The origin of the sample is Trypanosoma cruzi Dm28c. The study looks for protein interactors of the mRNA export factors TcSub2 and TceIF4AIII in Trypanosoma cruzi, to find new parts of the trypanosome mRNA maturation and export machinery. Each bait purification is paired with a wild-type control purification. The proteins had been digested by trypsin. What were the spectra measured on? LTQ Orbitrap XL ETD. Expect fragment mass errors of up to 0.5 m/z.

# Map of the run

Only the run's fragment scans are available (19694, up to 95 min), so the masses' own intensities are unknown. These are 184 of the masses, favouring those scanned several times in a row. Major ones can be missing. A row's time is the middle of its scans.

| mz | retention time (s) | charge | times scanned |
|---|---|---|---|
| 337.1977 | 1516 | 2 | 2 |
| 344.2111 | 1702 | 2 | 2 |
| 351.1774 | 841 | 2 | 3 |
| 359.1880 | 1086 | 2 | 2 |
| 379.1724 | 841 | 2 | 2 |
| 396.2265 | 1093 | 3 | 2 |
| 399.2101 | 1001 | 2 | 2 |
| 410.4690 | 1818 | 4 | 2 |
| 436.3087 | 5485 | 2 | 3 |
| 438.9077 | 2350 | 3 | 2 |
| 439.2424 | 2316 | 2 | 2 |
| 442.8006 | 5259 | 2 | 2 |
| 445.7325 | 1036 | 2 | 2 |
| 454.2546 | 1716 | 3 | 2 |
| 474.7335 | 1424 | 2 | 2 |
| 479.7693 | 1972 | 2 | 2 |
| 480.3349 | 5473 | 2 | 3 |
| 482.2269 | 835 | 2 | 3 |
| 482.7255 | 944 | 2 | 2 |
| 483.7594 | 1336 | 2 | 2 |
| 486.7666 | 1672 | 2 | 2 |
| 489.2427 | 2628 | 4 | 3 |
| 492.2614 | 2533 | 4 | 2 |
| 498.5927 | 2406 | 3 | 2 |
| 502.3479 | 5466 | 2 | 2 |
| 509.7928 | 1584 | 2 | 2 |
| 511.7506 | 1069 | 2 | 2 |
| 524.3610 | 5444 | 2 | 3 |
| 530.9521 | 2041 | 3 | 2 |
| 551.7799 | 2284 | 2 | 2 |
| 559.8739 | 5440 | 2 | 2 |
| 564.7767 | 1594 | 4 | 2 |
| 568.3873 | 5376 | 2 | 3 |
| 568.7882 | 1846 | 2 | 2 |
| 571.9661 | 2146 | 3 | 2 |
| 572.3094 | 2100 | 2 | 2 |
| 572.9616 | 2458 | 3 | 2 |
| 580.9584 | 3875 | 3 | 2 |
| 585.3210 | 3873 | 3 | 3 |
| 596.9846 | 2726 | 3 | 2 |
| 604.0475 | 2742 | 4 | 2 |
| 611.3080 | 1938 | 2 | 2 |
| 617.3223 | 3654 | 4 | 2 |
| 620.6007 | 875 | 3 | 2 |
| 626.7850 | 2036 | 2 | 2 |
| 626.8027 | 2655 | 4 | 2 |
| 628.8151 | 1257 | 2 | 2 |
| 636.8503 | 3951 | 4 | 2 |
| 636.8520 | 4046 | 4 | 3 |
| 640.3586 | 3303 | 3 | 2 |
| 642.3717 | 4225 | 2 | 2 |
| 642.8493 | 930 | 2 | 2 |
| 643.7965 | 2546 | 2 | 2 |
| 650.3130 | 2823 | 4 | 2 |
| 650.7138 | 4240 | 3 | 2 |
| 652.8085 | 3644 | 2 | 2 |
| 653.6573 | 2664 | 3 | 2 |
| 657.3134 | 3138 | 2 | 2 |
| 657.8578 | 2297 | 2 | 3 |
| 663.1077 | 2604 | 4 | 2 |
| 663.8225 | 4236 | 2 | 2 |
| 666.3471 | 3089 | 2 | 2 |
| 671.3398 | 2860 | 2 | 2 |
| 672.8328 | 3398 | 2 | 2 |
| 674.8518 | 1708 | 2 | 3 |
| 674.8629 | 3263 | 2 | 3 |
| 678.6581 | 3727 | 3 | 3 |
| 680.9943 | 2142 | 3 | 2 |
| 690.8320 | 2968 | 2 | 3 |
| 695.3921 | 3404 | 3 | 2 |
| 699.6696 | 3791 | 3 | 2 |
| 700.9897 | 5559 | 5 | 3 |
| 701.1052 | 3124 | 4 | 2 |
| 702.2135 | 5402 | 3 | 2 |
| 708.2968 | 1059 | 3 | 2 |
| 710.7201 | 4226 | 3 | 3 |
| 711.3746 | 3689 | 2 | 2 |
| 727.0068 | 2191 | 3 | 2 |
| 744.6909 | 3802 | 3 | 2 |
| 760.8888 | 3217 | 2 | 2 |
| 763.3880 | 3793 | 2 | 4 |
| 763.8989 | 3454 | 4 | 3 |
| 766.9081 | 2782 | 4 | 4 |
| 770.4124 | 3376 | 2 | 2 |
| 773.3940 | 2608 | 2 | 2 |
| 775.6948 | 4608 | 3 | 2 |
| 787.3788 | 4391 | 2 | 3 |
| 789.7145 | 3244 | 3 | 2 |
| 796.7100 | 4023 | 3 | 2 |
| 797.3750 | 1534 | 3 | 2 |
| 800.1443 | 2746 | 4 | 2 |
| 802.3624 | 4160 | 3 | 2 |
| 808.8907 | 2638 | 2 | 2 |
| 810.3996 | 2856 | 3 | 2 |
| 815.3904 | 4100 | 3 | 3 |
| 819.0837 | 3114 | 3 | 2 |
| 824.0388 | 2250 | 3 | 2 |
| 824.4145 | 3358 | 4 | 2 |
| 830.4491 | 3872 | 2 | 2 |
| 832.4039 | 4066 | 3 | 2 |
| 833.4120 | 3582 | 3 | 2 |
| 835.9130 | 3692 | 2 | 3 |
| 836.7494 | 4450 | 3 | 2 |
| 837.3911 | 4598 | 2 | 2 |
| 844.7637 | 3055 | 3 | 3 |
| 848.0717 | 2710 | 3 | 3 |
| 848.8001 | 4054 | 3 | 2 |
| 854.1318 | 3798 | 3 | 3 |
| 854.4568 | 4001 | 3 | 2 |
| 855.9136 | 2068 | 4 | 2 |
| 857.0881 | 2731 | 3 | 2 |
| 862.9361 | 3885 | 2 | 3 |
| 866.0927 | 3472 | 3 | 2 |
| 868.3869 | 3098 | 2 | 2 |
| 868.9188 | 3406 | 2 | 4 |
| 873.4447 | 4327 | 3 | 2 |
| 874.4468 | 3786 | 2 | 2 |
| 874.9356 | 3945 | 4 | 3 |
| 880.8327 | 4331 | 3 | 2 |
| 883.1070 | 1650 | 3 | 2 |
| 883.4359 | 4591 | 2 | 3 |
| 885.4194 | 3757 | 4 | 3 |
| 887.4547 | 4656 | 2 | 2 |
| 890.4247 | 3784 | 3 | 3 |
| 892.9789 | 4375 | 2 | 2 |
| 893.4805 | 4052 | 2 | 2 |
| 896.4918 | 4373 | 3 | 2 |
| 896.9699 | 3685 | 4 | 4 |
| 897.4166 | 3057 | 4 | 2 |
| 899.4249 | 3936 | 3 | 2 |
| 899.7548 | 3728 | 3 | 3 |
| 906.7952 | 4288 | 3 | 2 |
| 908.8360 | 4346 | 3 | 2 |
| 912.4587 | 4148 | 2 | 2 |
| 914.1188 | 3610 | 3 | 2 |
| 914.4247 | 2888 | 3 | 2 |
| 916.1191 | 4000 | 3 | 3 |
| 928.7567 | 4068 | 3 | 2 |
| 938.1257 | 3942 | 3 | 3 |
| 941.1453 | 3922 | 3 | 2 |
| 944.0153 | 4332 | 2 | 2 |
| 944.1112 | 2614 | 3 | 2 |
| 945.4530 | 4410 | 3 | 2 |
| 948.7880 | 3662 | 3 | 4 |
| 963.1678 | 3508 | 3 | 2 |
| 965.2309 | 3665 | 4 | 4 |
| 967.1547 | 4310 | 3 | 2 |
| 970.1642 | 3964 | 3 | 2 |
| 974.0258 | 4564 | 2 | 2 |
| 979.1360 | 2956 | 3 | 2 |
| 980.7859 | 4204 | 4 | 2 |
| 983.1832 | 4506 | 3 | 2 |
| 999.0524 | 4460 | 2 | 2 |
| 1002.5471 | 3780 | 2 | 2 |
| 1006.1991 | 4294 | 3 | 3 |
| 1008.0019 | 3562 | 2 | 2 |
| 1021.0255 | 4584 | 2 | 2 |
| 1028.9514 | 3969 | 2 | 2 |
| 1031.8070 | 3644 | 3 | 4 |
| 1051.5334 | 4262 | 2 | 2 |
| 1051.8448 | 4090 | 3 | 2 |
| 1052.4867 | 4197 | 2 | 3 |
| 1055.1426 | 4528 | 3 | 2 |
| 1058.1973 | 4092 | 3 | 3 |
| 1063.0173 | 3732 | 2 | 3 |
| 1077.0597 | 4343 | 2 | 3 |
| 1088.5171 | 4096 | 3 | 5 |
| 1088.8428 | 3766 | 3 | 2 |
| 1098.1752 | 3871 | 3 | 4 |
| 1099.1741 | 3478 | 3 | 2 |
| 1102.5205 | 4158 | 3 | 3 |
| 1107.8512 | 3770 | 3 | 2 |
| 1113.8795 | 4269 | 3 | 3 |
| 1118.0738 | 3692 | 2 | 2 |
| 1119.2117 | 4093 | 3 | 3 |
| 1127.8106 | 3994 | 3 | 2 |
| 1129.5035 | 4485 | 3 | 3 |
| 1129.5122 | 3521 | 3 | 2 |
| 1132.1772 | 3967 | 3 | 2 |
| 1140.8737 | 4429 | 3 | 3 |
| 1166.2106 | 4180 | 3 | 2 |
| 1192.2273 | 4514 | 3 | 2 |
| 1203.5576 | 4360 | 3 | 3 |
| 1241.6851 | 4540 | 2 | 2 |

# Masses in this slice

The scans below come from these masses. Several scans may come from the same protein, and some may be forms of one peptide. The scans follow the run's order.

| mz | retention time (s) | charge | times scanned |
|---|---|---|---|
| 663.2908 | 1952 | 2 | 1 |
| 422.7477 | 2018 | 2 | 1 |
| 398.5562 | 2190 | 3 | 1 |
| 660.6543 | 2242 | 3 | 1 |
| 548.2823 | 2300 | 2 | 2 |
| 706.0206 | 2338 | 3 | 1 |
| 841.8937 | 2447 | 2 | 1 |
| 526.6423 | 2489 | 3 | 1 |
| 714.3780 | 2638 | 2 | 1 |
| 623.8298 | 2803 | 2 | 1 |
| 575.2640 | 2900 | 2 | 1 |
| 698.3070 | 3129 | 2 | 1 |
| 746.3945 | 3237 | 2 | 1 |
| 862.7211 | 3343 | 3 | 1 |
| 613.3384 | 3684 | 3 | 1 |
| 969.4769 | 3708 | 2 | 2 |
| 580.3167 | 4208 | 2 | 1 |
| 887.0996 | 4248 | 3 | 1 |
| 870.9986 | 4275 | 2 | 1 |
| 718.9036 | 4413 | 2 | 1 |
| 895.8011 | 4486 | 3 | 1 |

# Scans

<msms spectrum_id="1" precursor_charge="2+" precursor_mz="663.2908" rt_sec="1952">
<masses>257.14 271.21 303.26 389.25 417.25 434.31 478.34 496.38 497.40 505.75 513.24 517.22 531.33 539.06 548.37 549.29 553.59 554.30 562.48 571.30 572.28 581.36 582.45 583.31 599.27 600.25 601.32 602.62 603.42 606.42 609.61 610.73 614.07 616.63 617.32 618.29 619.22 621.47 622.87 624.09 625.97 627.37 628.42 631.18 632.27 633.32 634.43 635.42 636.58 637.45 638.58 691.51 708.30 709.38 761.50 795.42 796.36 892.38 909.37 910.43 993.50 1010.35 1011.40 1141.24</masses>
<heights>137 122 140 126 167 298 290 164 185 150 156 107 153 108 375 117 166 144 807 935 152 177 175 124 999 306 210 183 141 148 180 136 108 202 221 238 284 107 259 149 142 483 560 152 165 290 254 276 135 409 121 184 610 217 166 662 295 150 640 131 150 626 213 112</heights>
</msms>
Identified fragments: 303.26 y2 | 434.31 y3 | 548.37 y4 | 708.30 y5 | 795.42 y6 | 909.37 y7 | 1010.35 y8 | 505.75 y8(2+) | 571.30 y9(2+) | 417.25 b4 | 531.33 b5 | 618.29 b6 | 892.38 b8 | 513.24 b5-H2O | 549.29 y4 13C | 709.38 y5 13C | 796.36 y6 13C | 910.43 y7 13C | 1011.40 y8 13C
Match: ALMTNSC(+57.02)NMQR
Confidence: 99%
Lower-ranked matches: n/a

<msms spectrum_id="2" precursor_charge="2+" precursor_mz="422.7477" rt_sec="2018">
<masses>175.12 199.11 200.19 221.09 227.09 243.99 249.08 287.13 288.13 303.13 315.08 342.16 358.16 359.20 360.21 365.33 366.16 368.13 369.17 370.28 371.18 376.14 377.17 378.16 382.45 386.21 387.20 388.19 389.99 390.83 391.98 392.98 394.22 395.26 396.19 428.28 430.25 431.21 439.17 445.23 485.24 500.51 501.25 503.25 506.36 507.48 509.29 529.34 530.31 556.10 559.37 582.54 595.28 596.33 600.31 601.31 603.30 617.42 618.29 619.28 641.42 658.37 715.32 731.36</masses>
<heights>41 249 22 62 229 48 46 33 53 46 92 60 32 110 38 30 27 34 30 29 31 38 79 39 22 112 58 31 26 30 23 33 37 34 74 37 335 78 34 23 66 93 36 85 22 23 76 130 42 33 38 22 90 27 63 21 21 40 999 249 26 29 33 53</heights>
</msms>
Identified fragments: 175.12 y1 | 303.13 y2 | 503.25 y4 | 618.29 y5 | 731.36 y6 | 227.09 b2 | 342.16 b3 | 485.24 y4-H2O | 600.31 y5-H2O | 199.11 a2 | 619.28 y5 13C
Match: IIDSIQR
Confidence: 80%
Lower-ranked matches: n/a

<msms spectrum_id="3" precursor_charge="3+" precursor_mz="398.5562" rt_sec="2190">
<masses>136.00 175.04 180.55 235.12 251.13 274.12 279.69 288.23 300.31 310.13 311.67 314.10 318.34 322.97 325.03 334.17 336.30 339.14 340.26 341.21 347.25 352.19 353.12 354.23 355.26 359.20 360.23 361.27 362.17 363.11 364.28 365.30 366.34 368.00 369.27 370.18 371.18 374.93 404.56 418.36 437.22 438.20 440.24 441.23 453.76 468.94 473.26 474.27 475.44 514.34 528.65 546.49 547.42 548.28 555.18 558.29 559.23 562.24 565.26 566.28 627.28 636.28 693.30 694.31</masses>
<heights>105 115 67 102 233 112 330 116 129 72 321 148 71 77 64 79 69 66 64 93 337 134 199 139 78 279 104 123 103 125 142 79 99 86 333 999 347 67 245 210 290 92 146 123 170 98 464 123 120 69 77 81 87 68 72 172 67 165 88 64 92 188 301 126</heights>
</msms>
Identified fragments: 175.04 y1 | 288.23 y2 | 359.20 y3 | 473.26 y4 | 636.28 y5 | 693.30 y6 | 347.25 y6(2+) | 251.13 b2 | 558.29 b5 | 279.69 b5(2+) | 361.27 b6(2+) | 418.36 b7(2+) | 453.76 b8(2+) | 341.21 y3-H2O | 370.18 b3-H2O | 136.00 immonium Y | 371.18 b3-H2O 13C | 474.27 y4 13C | 559.23 b5 13C | 694.31 y6 13C
Match: HLHLGYNAIR
Confidence: 99%
Lower-ranked matches: n/a

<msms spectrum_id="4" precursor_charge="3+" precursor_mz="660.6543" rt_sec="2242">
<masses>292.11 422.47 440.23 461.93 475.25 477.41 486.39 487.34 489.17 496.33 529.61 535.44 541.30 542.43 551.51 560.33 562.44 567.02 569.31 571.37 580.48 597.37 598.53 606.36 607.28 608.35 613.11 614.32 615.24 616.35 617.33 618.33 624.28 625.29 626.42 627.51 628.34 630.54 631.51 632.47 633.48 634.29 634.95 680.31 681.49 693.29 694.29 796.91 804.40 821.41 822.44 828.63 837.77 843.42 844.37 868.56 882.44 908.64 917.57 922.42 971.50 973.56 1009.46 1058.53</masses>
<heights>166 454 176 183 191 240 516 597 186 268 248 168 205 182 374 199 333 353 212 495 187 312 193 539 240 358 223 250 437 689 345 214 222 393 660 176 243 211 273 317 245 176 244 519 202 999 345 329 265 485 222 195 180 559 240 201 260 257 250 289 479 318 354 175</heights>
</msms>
Identified fragments: 475.25 y5 | 606.36 y6 | 693.29 y7 | 821.41 y8 | 922.42 y9 | 461.93 y9(2+) | 1009.46 y10 | 569.31 y11(2+) | 680.31 b6 | 843.42 b7 | 422.47 b7(2+) | 971.50 b8 | 486.39 b8(2+) | 1058.53 b9 | 529.61 b9(2+) | 580.48 b10(2+) | 796.91 b14(2+) | 917.57 b17(2+) | 804.40 y8-NH3 | 908.64 b17-H2O(2+) | 607.28 y6 13C | 681.49 b6 13C | 694.29 y7 13C | 844.37 b7 13C
Match: AHQETLYQSTQSMSVAAK
Confidence: 99%
Lower-ranked matches: n/a

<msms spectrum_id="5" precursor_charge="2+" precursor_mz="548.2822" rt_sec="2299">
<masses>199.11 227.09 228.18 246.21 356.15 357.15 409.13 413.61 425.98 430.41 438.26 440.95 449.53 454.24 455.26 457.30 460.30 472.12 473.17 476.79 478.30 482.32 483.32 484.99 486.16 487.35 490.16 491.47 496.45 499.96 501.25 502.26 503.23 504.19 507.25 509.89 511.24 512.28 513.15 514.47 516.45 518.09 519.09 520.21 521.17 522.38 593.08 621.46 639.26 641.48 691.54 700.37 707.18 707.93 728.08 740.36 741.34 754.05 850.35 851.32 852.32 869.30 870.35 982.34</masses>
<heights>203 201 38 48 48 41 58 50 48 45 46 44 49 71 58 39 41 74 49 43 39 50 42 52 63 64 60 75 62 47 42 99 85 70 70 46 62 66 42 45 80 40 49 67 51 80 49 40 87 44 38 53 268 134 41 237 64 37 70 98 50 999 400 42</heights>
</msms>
Identified fragments: 246.21 y2 | 639.26 y5 | 740.36 y6 | 869.30 y7 | 227.09 b2 | 356.15 b3 | 457.30 b4 | 850.35 b7 | 507.25 y4-NH3 | 851.32 y7-H2O | 199.11 a2 | 741.34 y6 13C | 870.35 y7 13C
Match: IIETDYDVK
Confidence: 85%
Lower-ranked matches: n/a

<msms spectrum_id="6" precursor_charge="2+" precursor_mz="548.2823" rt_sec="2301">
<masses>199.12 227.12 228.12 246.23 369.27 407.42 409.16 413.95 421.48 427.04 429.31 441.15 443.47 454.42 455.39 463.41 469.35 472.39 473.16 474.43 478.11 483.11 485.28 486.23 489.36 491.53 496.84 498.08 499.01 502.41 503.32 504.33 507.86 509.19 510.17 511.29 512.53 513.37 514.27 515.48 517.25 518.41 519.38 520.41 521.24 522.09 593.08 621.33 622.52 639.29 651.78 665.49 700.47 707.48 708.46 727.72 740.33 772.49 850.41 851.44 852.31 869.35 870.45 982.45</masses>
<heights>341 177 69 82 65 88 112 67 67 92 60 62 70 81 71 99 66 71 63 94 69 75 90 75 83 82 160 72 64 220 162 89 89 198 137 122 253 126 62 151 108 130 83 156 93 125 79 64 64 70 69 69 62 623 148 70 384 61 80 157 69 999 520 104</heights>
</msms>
The same precursor as scan 5 and at about the same time. The peaks in common include scan 5's b2, b7, y2, y5, y6 and y7.
Identified fragments: 246.23 y2 | 639.29 y5 | 740.33 y6 | 869.35 y7 | 982.45 y8 | 227.12 b2 | 850.41 b7 | 621.33 y5-H2O | 851.44 y7-H2O | 199.12 a2 | 429.31 a4 | 870.45 y7 13C
Match: IIETDYDVK
Confidence: 85%
Lower-ranked matches: n/a

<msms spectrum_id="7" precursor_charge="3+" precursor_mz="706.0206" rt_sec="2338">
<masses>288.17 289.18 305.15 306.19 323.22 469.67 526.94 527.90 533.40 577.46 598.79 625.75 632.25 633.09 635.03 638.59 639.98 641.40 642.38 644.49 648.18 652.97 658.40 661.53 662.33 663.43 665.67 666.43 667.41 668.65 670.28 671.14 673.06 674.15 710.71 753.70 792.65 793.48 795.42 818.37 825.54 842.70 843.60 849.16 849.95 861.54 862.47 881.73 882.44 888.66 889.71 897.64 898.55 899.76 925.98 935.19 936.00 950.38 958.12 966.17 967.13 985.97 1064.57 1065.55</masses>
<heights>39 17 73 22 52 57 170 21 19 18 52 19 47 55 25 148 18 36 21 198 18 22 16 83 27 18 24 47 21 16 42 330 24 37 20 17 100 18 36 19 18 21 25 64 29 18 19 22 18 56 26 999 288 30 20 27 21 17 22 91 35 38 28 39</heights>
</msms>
Identified fragments: 666.43 y6 | 526.94 y9(2+) | 633.09 y11(2+) | 661.53 y12(2+) | 792.65 y14(2+) | 849.16 y15(2+) | 897.64 y16(2+) | 966.17 y17(2+) | 644.49 y17(3+) | 323.22 b3 | 795.42 b7 | 1064.57 b10 | 935.19 b17(2+) | 638.59 y17-H2O(3+) | 305.15 b3-H2O | 667.41 y6 13C
Match: GQHPIYVGPDDRDAYIATK
Confidence: 99%
Lower-ranked matches: n/a

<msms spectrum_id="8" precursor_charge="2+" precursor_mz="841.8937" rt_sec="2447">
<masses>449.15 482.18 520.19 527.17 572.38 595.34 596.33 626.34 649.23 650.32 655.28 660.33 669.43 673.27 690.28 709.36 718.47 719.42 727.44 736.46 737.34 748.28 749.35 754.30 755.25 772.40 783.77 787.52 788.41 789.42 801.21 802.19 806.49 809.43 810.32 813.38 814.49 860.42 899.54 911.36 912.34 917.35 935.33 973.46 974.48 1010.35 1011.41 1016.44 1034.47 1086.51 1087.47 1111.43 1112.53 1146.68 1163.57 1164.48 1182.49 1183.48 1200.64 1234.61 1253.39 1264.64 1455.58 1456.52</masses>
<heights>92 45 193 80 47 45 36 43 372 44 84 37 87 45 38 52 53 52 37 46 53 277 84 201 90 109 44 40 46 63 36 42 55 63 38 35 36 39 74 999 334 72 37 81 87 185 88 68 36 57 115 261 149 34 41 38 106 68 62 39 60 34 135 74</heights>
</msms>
Identified fragments: 449.15 y3 | 520.19 y4 | 649.23 y5 | 748.28 y6 | 911.36 y7 | 1010.35 y8 | 1111.43 y9 | 1182.49 y10 | 1455.58 y13 | 673.27 b7 | 772.40 b8 | 935.33 b9 | 1034.47 b10 | 1163.57 b11 | 1234.61 b12 | 655.28 b7-H2O | 754.30 b8-H2O | 917.35 b9-H2O | 1016.44 b10-H2O | 650.32 y5 13C | 749.35 y6 13C | 755.25 b8-H2O 13C | 912.34 y7 13C | 1011.41 y8 13C | 1112.53 y9 13C | 1183.48 y10 13C | 1456.52 y13 13C
Match: VQSDAATVYVEAC(+57.02)NR
Confidence: 99%
Lower-ranked matches: n/a

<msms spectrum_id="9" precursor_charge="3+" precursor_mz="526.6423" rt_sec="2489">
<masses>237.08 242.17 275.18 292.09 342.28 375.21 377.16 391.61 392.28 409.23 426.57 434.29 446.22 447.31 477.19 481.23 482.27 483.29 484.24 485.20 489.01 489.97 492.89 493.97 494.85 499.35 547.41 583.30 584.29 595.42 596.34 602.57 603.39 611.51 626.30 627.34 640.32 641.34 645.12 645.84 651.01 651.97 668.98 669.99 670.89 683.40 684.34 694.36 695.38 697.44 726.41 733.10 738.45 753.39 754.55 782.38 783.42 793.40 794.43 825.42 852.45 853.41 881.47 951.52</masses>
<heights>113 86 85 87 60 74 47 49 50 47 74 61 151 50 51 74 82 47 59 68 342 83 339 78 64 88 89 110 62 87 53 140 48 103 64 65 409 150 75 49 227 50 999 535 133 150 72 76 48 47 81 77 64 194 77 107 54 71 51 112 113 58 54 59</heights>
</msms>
Identified fragments: 375.21 y3 | 446.22 y4 | 583.30 y5 | 292.09 y5(2+) | 640.32 y6 | 753.39 y7 | 377.16 y7(2+) | 852.45 y8 | 951.52 y9 | 547.41 y11(2+) | 611.51 y12(2+) | 668.98 y13(2+) | 733.10 y14(2+) | 489.01 y14(3+) | 242.17 b2 | 485.20 b4 | 627.34 b6 | 726.41 b7 | 825.42 b8 | 602.57 b12(2+) or y12-H2O(2+) | 447.31 y4 13C | 641.34 y6 13C | 754.55 y7 13C | 853.41 y8 13C
Match: LKDQAAVVIGHALSR
Confidence: 99%
Lower-ranked matches: n/a

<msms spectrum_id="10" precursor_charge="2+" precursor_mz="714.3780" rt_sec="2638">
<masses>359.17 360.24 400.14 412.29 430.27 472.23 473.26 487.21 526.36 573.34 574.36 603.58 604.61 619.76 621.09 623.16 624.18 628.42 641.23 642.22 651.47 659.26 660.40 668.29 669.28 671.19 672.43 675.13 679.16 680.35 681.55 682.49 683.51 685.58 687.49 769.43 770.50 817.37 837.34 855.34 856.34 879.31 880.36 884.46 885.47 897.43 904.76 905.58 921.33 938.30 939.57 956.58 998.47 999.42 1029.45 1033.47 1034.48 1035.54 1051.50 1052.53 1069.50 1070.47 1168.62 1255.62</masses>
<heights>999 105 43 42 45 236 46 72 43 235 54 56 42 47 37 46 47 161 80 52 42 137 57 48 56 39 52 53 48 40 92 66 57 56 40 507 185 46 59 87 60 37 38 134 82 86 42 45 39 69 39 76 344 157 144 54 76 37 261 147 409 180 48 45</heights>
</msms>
Identified fragments: 359.17 y3 | 472.23 y4 | 573.34 y5 | 672.43 y6 | 769.43 y7 | 884.46 y8 | 998.47 y9 | 1168.62 y11 | 1255.62 y12 | 628.42 y12(2+) | 430.27 b5 | 659.26 b7 | 855.34 b9 | 956.58 b10 | 1069.50 b11 | 412.29 b5-H2O | 526.36 b6-H2O | 641.23 b7-H2O | 837.34 b9-H2O | 1051.50 b11-H2O | 360.24 y3 13C | 473.26 y4 13C | 574.36 y5 13C | 660.40 b7 13C | 770.50 y7 13C | 856.34 b9 13C | 885.47 y8 13C | 999.42 y9 13C | 1070.47 b11 13C
Match: TASGINDPVTIPSR
Confidence: 99%
Lower-ranked matches: n/a

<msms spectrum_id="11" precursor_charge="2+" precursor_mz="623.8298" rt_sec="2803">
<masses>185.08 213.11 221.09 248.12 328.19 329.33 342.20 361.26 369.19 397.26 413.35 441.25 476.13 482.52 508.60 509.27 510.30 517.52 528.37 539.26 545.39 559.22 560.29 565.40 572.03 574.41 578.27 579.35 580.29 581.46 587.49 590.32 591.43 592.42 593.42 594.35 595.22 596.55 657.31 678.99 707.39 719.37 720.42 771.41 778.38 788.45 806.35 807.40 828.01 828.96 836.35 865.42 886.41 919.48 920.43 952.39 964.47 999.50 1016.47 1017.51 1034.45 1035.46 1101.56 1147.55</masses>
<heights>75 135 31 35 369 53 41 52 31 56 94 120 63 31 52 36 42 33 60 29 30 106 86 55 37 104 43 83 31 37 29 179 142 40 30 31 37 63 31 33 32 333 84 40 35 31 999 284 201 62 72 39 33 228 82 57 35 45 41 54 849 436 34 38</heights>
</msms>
Identified fragments: 248.12 y2 | 361.26 y3 | 476.13 y4 | 590.32 y5 | 719.37 y6 | 806.35 y7 | 919.48 y8 | 1034.45 y9 | 1147.55 y10 | 574.41 y10(2+) | 213.11 b2 | 328.19 b3 | 441.25 b4 | 528.37 b5 | 657.31 b6 | 771.41 b7 | 886.41 b8 | 999.50 b9 | 788.45 y7-H2O | 1016.47 y9-H2O | 1017.51 y9-NH3 | 510.30 b5-H2O | 185.08 a2 | 413.35 a4 | 720.42 y6 13C | 807.40 y7 13C | 920.43 y8 13C | 1035.46 y9 13C
Match: VLDLSENDITK
Confidence: 99%
Lower-ranked matches: n/a

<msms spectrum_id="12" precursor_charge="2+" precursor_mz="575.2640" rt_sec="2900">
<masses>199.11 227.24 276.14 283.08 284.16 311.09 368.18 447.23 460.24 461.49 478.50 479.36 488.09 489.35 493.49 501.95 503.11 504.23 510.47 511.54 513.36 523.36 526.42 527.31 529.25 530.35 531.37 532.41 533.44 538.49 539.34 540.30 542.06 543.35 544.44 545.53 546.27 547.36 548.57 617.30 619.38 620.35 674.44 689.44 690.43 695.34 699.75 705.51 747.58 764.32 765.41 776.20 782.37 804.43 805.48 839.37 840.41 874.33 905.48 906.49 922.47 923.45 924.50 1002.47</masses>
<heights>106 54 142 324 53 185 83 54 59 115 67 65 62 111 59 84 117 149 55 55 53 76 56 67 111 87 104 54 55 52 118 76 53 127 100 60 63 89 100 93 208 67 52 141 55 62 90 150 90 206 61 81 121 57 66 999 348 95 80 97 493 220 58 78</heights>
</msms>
Identified fragments: 276.14 y2 | 504.23 y4 | 619.38 y5 | 782.37 y6 | 839.37 y7 | 1002.47 y8 | 501.95 y8(2+) | 311.09 b2 | 368.18 b3 | 874.33 b7 | 764.32 y6-H2O | 283.08 a2 | 620.35 y5 13C | 840.41 y7 13C
Match: FYGYDLDTR
Confidence: 99%
Lower-ranked matches: n/a

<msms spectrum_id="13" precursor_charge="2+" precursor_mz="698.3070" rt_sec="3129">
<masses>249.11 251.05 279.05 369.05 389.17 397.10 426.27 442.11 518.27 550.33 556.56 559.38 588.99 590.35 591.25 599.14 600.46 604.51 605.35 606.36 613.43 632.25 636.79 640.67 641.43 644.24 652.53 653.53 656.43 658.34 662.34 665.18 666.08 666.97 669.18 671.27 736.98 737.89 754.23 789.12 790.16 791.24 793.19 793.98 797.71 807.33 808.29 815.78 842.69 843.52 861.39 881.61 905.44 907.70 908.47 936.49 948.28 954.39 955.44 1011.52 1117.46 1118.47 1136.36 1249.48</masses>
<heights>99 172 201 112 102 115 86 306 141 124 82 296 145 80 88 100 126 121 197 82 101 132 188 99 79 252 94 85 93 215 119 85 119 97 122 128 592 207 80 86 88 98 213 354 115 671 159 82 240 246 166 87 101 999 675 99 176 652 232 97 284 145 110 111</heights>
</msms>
Identified fragments: 389.17 y3 | 518.27 y4 | 605.35 y5 | 807.33 y7 | 954.39 y8 | 1117.46 y9 | 559.38 y9(2+) | 279.05 b2 | 442.11 b3 | 791.24 b6 | 251.05 a2 | 606.36 y5 13C | 808.29 y7 13C | 955.44 y8 13C | 1118.47 y9 13C
Match: DYYFDSSETLR
Confidence: 99%
Lower-ranked matches: n/a

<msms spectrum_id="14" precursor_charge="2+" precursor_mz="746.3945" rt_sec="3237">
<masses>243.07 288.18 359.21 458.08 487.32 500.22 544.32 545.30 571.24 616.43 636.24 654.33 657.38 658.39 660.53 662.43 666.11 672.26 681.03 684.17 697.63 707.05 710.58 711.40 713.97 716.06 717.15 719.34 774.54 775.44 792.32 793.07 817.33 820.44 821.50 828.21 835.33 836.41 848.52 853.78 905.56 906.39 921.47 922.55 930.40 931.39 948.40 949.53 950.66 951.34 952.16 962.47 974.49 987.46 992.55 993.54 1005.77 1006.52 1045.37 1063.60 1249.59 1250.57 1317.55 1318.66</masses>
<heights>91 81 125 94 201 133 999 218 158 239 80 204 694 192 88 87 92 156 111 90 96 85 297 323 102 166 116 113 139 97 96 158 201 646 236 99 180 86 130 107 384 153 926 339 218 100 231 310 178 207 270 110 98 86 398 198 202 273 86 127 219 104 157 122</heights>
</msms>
Identified fragments: 288.18 y2 | 359.21 y3 | 487.32 y4 | 544.32 y5 | 657.38 y6 | 820.44 y7 | 921.47 y8 | 992.55 y9 | 1063.60 y10 | 1249.59 y12 | 243.07 b2 | 500.22 b5 | 571.24 b6 | 672.26 b7 | 835.33 b8 | 948.40 b9 | 1317.55 b13 | 974.49 y9-H2O | 654.33 b7-H2O | 817.33 b8-H2O | 930.40 b9-H2O | 987.46 b10-H2O | 545.30 y5 13C | 658.39 y6 13C | 821.50 y7 13C | 836.41 b8 13C | 922.55 y8 13C | 931.39 b9-H2O 13C | 993.54 y9 13C | 1250.57 y12 13C | 1318.66 b13 13C
Match: IEADAATYLGQAIR
Confidence: 99%
Lower-ranked matches: n/a

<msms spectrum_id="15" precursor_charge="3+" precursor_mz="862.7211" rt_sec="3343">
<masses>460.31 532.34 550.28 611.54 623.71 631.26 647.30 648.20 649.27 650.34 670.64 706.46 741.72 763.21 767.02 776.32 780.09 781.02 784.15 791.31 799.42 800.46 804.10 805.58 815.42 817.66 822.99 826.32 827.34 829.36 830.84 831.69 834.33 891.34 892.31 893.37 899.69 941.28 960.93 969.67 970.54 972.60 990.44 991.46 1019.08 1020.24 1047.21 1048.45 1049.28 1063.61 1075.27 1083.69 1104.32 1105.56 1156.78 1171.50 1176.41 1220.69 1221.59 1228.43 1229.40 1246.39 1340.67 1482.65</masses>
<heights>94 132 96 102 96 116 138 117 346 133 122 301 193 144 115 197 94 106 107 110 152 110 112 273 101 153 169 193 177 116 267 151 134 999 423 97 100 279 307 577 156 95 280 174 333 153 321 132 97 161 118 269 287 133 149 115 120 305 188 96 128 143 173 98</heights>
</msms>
Identified fragments: 532.34 y6 | 647.30 y7 | 776.32 y8 | 891.34 y9 | 990.44 y10 | 1104.32 y11 | 1246.39 y13 | 623.71 y13(2+) | 969.67 y20(2+) | 1019.08 y21(2+) | 1083.69 y22(2+) | 550.28 b5 | 649.27 b6 | 1340.67 b13 | 706.46 b14(2+) | 1482.65 b15 | 1063.61 b21(2+) | 1156.78 b23(2+) | 1220.69 b25(2+) | 631.26 b6-H2O | 650.34 b6 13C | 991.46 y10 13C
Match: GSYIEVGGEDYGIAANVDEDAGEGAK
Confidence: 99%
Lower-ranked matches: n/a

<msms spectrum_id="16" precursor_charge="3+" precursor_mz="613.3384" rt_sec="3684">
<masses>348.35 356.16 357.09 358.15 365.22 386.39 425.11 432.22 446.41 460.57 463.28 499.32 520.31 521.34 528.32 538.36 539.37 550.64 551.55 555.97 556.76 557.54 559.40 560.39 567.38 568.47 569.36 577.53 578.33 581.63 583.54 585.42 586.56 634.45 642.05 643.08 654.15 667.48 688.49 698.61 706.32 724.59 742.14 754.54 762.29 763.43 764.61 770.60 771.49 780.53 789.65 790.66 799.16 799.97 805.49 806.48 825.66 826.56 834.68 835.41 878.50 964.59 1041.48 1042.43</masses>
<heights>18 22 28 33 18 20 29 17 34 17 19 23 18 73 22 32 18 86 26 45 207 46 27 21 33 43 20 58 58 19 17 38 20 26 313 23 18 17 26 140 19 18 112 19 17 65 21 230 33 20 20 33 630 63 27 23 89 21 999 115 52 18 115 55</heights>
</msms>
Identified fragments: 634.45 y6 | 499.32 y9(2+) | 555.97 y10(2+) | 642.05 y12(2+) | 698.61 y13(2+) | 742.14 y14(2+) | 770.60 y15(2+) | 799.16 y16(2+) | 834.68 y17(2+) | 556.76 y17(3+) | 825.66 y17-H2O(2+) | 538.36 b7-H2O
Match: GLAGGSLGDLLIHSAELSK
Confidence: 99%
Lower-ranked matches: n/a

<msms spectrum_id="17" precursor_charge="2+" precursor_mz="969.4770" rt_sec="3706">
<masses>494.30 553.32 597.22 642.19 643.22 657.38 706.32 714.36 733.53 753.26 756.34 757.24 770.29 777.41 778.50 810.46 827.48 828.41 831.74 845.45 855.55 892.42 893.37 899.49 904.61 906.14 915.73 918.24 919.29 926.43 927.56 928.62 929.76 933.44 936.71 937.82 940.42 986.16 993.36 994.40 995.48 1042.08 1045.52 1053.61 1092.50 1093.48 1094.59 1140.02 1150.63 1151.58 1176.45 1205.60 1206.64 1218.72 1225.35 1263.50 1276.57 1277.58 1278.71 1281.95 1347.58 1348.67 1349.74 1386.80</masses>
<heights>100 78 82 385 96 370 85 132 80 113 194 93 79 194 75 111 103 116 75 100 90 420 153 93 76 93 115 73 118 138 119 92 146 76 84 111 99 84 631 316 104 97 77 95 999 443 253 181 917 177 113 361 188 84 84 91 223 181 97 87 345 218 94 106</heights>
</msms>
Identified fragments: 706.32 y6 | 777.41 y7 | 892.42 y8 | 993.36 y9 | 1092.50 y10 | 1205.60 y11 | 1276.57 y12 | 1347.58 y13 | 918.24 y17(2+) | 845.45 b8 | 1045.52 b10 | 714.36 b7-H2O | 828.41 b8-NH3 | 926.43 b9-H2O | 778.50 y7 13C | 893.37 y8 13C | 994.40 y9 13C | 1093.48 y10 13C | 1206.64 y11 13C | 1277.58 y12 13C | 1348.67 y13 13C
Match: TNC(+57.02)TIAAIVTDAC(+57.02)QSIAK isolated at M+1
Confidence: 99%
Lower-ranked matches: n/a

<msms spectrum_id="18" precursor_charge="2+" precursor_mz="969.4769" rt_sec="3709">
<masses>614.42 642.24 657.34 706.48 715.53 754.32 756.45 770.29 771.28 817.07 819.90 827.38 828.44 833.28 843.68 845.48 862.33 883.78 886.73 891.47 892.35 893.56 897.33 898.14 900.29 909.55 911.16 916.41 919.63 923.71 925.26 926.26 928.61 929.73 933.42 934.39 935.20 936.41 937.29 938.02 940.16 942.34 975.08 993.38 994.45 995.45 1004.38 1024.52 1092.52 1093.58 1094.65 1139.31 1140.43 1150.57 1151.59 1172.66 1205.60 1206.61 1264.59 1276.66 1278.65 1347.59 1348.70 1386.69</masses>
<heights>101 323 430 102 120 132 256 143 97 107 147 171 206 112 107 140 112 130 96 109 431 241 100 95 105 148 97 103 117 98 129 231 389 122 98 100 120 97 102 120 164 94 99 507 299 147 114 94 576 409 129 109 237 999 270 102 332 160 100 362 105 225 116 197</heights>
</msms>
Identified fragments: 892.35 y8 | 993.38 y9 | 1092.52 y10 | 1205.60 y11 | 1276.66 y12 | 1347.59 y13 | 845.48 b8 | 827.38 b8-H2O | 828.44 b8-NH3 | 994.45 y9 13C | 1093.58 y10 13C | 1206.61 y11 13C | 1348.70 y13 13C
Match: TNC(+57.02)TIAAIVTDAC(+57.02)QSIAK isolated at M+1
Confidence: 90%
Lower-ranked matches: n/a

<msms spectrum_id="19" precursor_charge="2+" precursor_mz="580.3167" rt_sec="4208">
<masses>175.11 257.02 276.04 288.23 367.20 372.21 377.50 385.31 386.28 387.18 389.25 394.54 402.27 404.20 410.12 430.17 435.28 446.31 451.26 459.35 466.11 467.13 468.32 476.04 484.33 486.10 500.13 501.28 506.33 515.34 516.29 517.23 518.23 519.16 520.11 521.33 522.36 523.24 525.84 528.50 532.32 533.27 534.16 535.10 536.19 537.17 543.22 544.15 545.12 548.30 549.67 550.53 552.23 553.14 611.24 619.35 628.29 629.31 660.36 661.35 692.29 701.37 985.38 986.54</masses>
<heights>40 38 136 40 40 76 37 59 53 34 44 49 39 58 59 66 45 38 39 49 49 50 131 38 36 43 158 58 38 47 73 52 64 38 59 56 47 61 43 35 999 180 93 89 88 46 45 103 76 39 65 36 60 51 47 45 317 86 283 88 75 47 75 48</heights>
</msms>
Identified fragments: 175.11 y1 | 288.23 y2 | 435.28 y3 | 532.32 y4 | 660.36 y5 | 468.32 y7(2+) | 372.21 b3 | 500.13 b4 | 628.29 b5 | 515.34 y4-NH3 | 611.24 b5-NH3 | 501.28 b4 13C | 533.27 y4 13C | 629.31 b5 13C | 661.35 y5 13C
Match: (-17.03)-QLFQQPFIR
Confidence: 99%
Lower-ranked matches: n/a

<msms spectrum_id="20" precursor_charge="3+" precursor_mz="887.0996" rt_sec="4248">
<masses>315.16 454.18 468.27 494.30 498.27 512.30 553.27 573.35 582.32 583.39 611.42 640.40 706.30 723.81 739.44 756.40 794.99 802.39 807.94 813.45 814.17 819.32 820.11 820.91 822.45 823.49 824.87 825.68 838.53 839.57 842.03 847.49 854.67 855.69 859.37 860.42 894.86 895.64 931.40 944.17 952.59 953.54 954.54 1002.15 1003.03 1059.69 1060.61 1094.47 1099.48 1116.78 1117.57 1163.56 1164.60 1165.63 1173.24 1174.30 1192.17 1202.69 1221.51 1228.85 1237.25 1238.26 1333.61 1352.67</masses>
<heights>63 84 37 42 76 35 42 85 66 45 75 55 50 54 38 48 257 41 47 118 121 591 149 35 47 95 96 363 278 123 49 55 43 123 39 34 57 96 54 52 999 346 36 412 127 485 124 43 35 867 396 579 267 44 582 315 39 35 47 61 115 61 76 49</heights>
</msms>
Identified fragments: 512.30 y4 | 931.40 y8 | 794.99 y14(2+) | 838.53 y15(2+) | 894.86 y16(2+) | 952.59 y17(2+) | 1002.15 y18(2+) | 1059.69 y19(2+) | 1116.78 y20(2+) | 1173.24 y21(2+) | 1237.25 y22(2+) | 315.16 b3 | 756.40 b7 | 494.30 y4-H2O | 739.44 b7-NH3
Match: SVQLNDVDLSC(+57.02)IAEALC(+57.02)STAHSIR
Confidence: 99%
Lower-ranked matches: n/a

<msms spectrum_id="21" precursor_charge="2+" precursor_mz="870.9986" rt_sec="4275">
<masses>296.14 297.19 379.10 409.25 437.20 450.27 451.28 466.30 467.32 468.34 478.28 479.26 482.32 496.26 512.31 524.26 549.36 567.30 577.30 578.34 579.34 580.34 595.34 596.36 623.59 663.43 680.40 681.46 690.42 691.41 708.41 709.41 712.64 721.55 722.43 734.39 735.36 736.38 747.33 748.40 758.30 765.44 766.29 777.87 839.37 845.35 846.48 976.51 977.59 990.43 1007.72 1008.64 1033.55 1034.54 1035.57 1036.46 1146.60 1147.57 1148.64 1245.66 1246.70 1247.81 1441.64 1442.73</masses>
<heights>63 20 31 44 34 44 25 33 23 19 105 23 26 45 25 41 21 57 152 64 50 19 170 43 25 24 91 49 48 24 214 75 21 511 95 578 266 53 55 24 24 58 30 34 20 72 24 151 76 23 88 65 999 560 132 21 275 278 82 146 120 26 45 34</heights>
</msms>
Identified fragments: 437.20 y3 | 524.26 y4 | 734.39 y6 | 976.51 y8 | 1033.55 y9 | 1146.60 y10 | 1245.66 y11 | 721.55 y13(2+) | 496.26 b5 | 595.34 b6 | 708.41 b7 | 765.44 b8 | 1007.72 b10 | 845.35 y7-H2O | 379.10 b4-H2O | 478.28 b5-H2O | 577.30 b6-H2O | 690.42 b7-H2O | 747.33 b8-H2O | 567.30 a6 | 680.40 a7 | 596.36 b6 13C | 709.41 b7 13C | 735.36 y6 13C | 748.40 b8-H2O 13C | 766.29 b8 13C | 977.59 y8 13C | 1008.64 b10 13C | 1034.54 y9 13C | 1246.70 y11 13C
Match: EGLPVVIGLEPLSVYR
Confidence: 99%
Lower-ranked matches: n/a

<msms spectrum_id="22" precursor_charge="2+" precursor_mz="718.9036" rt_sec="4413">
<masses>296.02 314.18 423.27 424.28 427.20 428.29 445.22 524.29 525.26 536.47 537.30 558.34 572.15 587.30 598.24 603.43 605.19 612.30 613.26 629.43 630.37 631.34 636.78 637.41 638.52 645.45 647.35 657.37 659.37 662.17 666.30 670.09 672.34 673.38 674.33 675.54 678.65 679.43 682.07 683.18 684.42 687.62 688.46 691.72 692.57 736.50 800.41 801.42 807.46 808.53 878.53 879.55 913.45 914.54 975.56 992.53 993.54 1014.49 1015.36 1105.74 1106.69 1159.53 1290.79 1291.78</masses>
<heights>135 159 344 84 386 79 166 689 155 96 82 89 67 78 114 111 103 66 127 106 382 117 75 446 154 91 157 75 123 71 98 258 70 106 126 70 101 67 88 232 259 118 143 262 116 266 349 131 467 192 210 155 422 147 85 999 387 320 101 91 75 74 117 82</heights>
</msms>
Identified fragments: 423.27 y3 | 524.29 y4 | 637.41 y5 | 736.50 y6 | 807.46 y7 | 878.53 y8 | 992.53 y9 | 1105.74 y10 | 647.35 y12(2+) | 445.22 b4 | 630.37 b6 | 800.41 b8 | 913.45 b9 | 1014.49 b10 | 1290.79 b12 | 975.56 y9-NH3 | 314.18 b3-H2O | 427.20 b4-H2O | 612.30 b6-H2O | 613.26 b6-NH3 | 1159.53 b11-H2O | 673.38 a7 | 424.28 y3 13C | 428.29 b4-H2O 13C | 525.26 y4 13C | 631.34 b6 13C | 638.52 y5 13C | 801.42 b8 13C | 808.53 y7 13C | 914.54 b9 13C | 993.54 y9 13C | 1015.36 b10 13C | 1106.69 y10 13C | 1291.78 b12 13C
Match: (+42.01)-TSTINAAVLTYLK
Confidence: 99%
Lower-ranked matches: n/a

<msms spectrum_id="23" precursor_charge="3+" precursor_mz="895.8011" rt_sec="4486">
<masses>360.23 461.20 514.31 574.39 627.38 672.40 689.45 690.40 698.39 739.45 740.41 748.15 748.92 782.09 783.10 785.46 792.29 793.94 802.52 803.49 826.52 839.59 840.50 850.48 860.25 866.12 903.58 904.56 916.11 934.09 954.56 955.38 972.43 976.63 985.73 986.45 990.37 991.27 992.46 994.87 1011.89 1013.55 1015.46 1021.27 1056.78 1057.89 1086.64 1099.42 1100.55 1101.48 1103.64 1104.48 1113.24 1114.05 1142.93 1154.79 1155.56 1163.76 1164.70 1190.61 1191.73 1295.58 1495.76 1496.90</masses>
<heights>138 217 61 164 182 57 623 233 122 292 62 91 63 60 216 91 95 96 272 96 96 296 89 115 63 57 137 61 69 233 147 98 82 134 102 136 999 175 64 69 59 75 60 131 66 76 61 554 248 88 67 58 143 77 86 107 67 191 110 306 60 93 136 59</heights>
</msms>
Identified fragments: 360.23 y3 | 461.20 y4 | 574.39 y5 | 689.45 y6 | 802.52 y7 | 903.58 y8 | 1103.64 y10 | 1190.61 y11 | 793.94 y15(2+) | 850.48 y16(2+) | 994.87 y18(2+) | 514.31 b6 | 627.38 b7 | 698.39 b8 | 826.52 b9 | 986.45 b10 | 1099.42 b11 | 1295.58 b13 | 1495.76 b15 | 792.29 b16(2+) | 1056.78 b21(2+) | 1113.24 b22(2+) | 1163.76 b23(2+) | 672.40 y6-NH3 | 985.73 y18-H2O(2+) | 1021.27 y19-H2O(2+) | 739.45 b15-H2O(2+) | 783.10 b16-H2O(2+) | 839.59 b17-H2O(2+) | 1154.79 b23-H2O(2+) | 990.37 y9 or b20-H2O(2+) | 690.40 y6 13C | 803.49 y7 13C | 904.56 y8 13C | 1100.55 b11 13C | 1104.48 y10 13C | 1191.73 y11 13C | 1496.90 b15 13C
Match: DAGAAQLAQC(+57.02)IPVTVSLSTLDLTANR
Confidence: 99%
Lower-ranked matches: n/a

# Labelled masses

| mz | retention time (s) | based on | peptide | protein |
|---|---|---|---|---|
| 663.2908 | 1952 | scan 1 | ALMTNSC(+57.02)NMQR | Leucine-rich repeat protein (V5BC30) |
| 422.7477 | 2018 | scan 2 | IIDSIQR (uncertain) | Leucine-rich repeat protein (V5BC30), if the peptide is right |
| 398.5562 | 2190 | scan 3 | HLHLGYNAIR | Leucine-rich repeat protein (V5BC30) |
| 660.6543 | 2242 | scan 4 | AHQETLYQSTQSMSVAAK | Leucine-rich repeat protein (V5BC30) |
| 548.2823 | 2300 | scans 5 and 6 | IIETDYDVK | Golgi/lysosome glycoprotein (V5BDE1) |
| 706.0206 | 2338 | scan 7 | GQHPIYVGPDDRDAYIATK | Leucine-rich repeat protein (V5BC30) |
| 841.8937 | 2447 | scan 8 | VQSDAATVYVEAC(+57.02)NR | Leucine-rich repeat protein (V5BC30) |
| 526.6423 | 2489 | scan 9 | LKDQAAVVIGHALSR | Leucine-rich repeat protein (V5BC30) |
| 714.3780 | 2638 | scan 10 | TASGINDPVTIPSR | Leucine-rich repeat protein (V5BC30) |
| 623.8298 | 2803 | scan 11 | VLDLSENDITK | Leucine-rich repeat protein (V5BC30) |
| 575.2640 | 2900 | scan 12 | FYGYDLDTR | Golgi/lysosome glycoprotein (V5BDE1) |
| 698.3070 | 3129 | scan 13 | DYYFDSSETLR | Golgi/lysosome glycoprotein (V5BDE1) |
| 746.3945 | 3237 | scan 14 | IEADAATYLGQAIR | Leucine-rich repeat protein (V5BC30) |
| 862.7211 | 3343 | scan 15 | GSYIEVGGEDYGIAANVDEDAGEGAK | Translationally controlled tumor protein (TCTP) (V5DBM6) |
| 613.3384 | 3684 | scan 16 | GLAGGSLGDLLIHSAELSK | Golgi/lysosome glycoprotein (V5BDE1) |
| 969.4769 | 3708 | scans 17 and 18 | TNC(+57.02)TIAAIVTDAC(+57.02)QSIAK isolated at M+1 | Leucine-rich repeat protein (V5BC30) |
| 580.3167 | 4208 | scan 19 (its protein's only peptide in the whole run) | (-17.03)-QLFQQPFIR | non-specific serine/threonine protein kinase (V5BC28) (rests on one peptide) |
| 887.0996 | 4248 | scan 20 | SVQLNDVDLSC(+57.02)IAEALC(+57.02)STAHSIR | Leucine-rich repeat protein (V5BC30) |
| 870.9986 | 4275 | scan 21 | EGLPVVIGLEPLSVYR | Golgi/lysosome glycoprotein (V5BDE1) |
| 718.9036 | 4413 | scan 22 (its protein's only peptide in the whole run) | (+42.01)-TSTINAAVLTYLK | Srp40 C-terminal domain-containing protein (A0A2V2VKH5) (rests on one peptide) |
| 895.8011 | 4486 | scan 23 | DAGAAQLAQC(+57.02)IPVTVSLSTLDLTANR | Leucine-rich repeat protein (V5BC30) |

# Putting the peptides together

- Scans 1, 3, 4, 7, 8, 9, 10, 11, 14, 17, 18, 20 and 23: 12 peptides of Leucine-rich repeat protein (TCDM_06378, V5BC30). These scans cover residues 4-18, 44-67, 105-119, 126-136, 163-176, 183-218, 230-240, 319-336, 349-367, 421-438 and 447-460 of its 696 residues. Scan 2 may belong here too.
- Scans 5, 6, 12, 13, 16 and 21: 5 peptides of Golgi/lysosome glycoprotein (TCDM_07983, V5BDE1). These scans cover residues 104-131, 165-180, 247-257 and 306-314 of its 615 residues.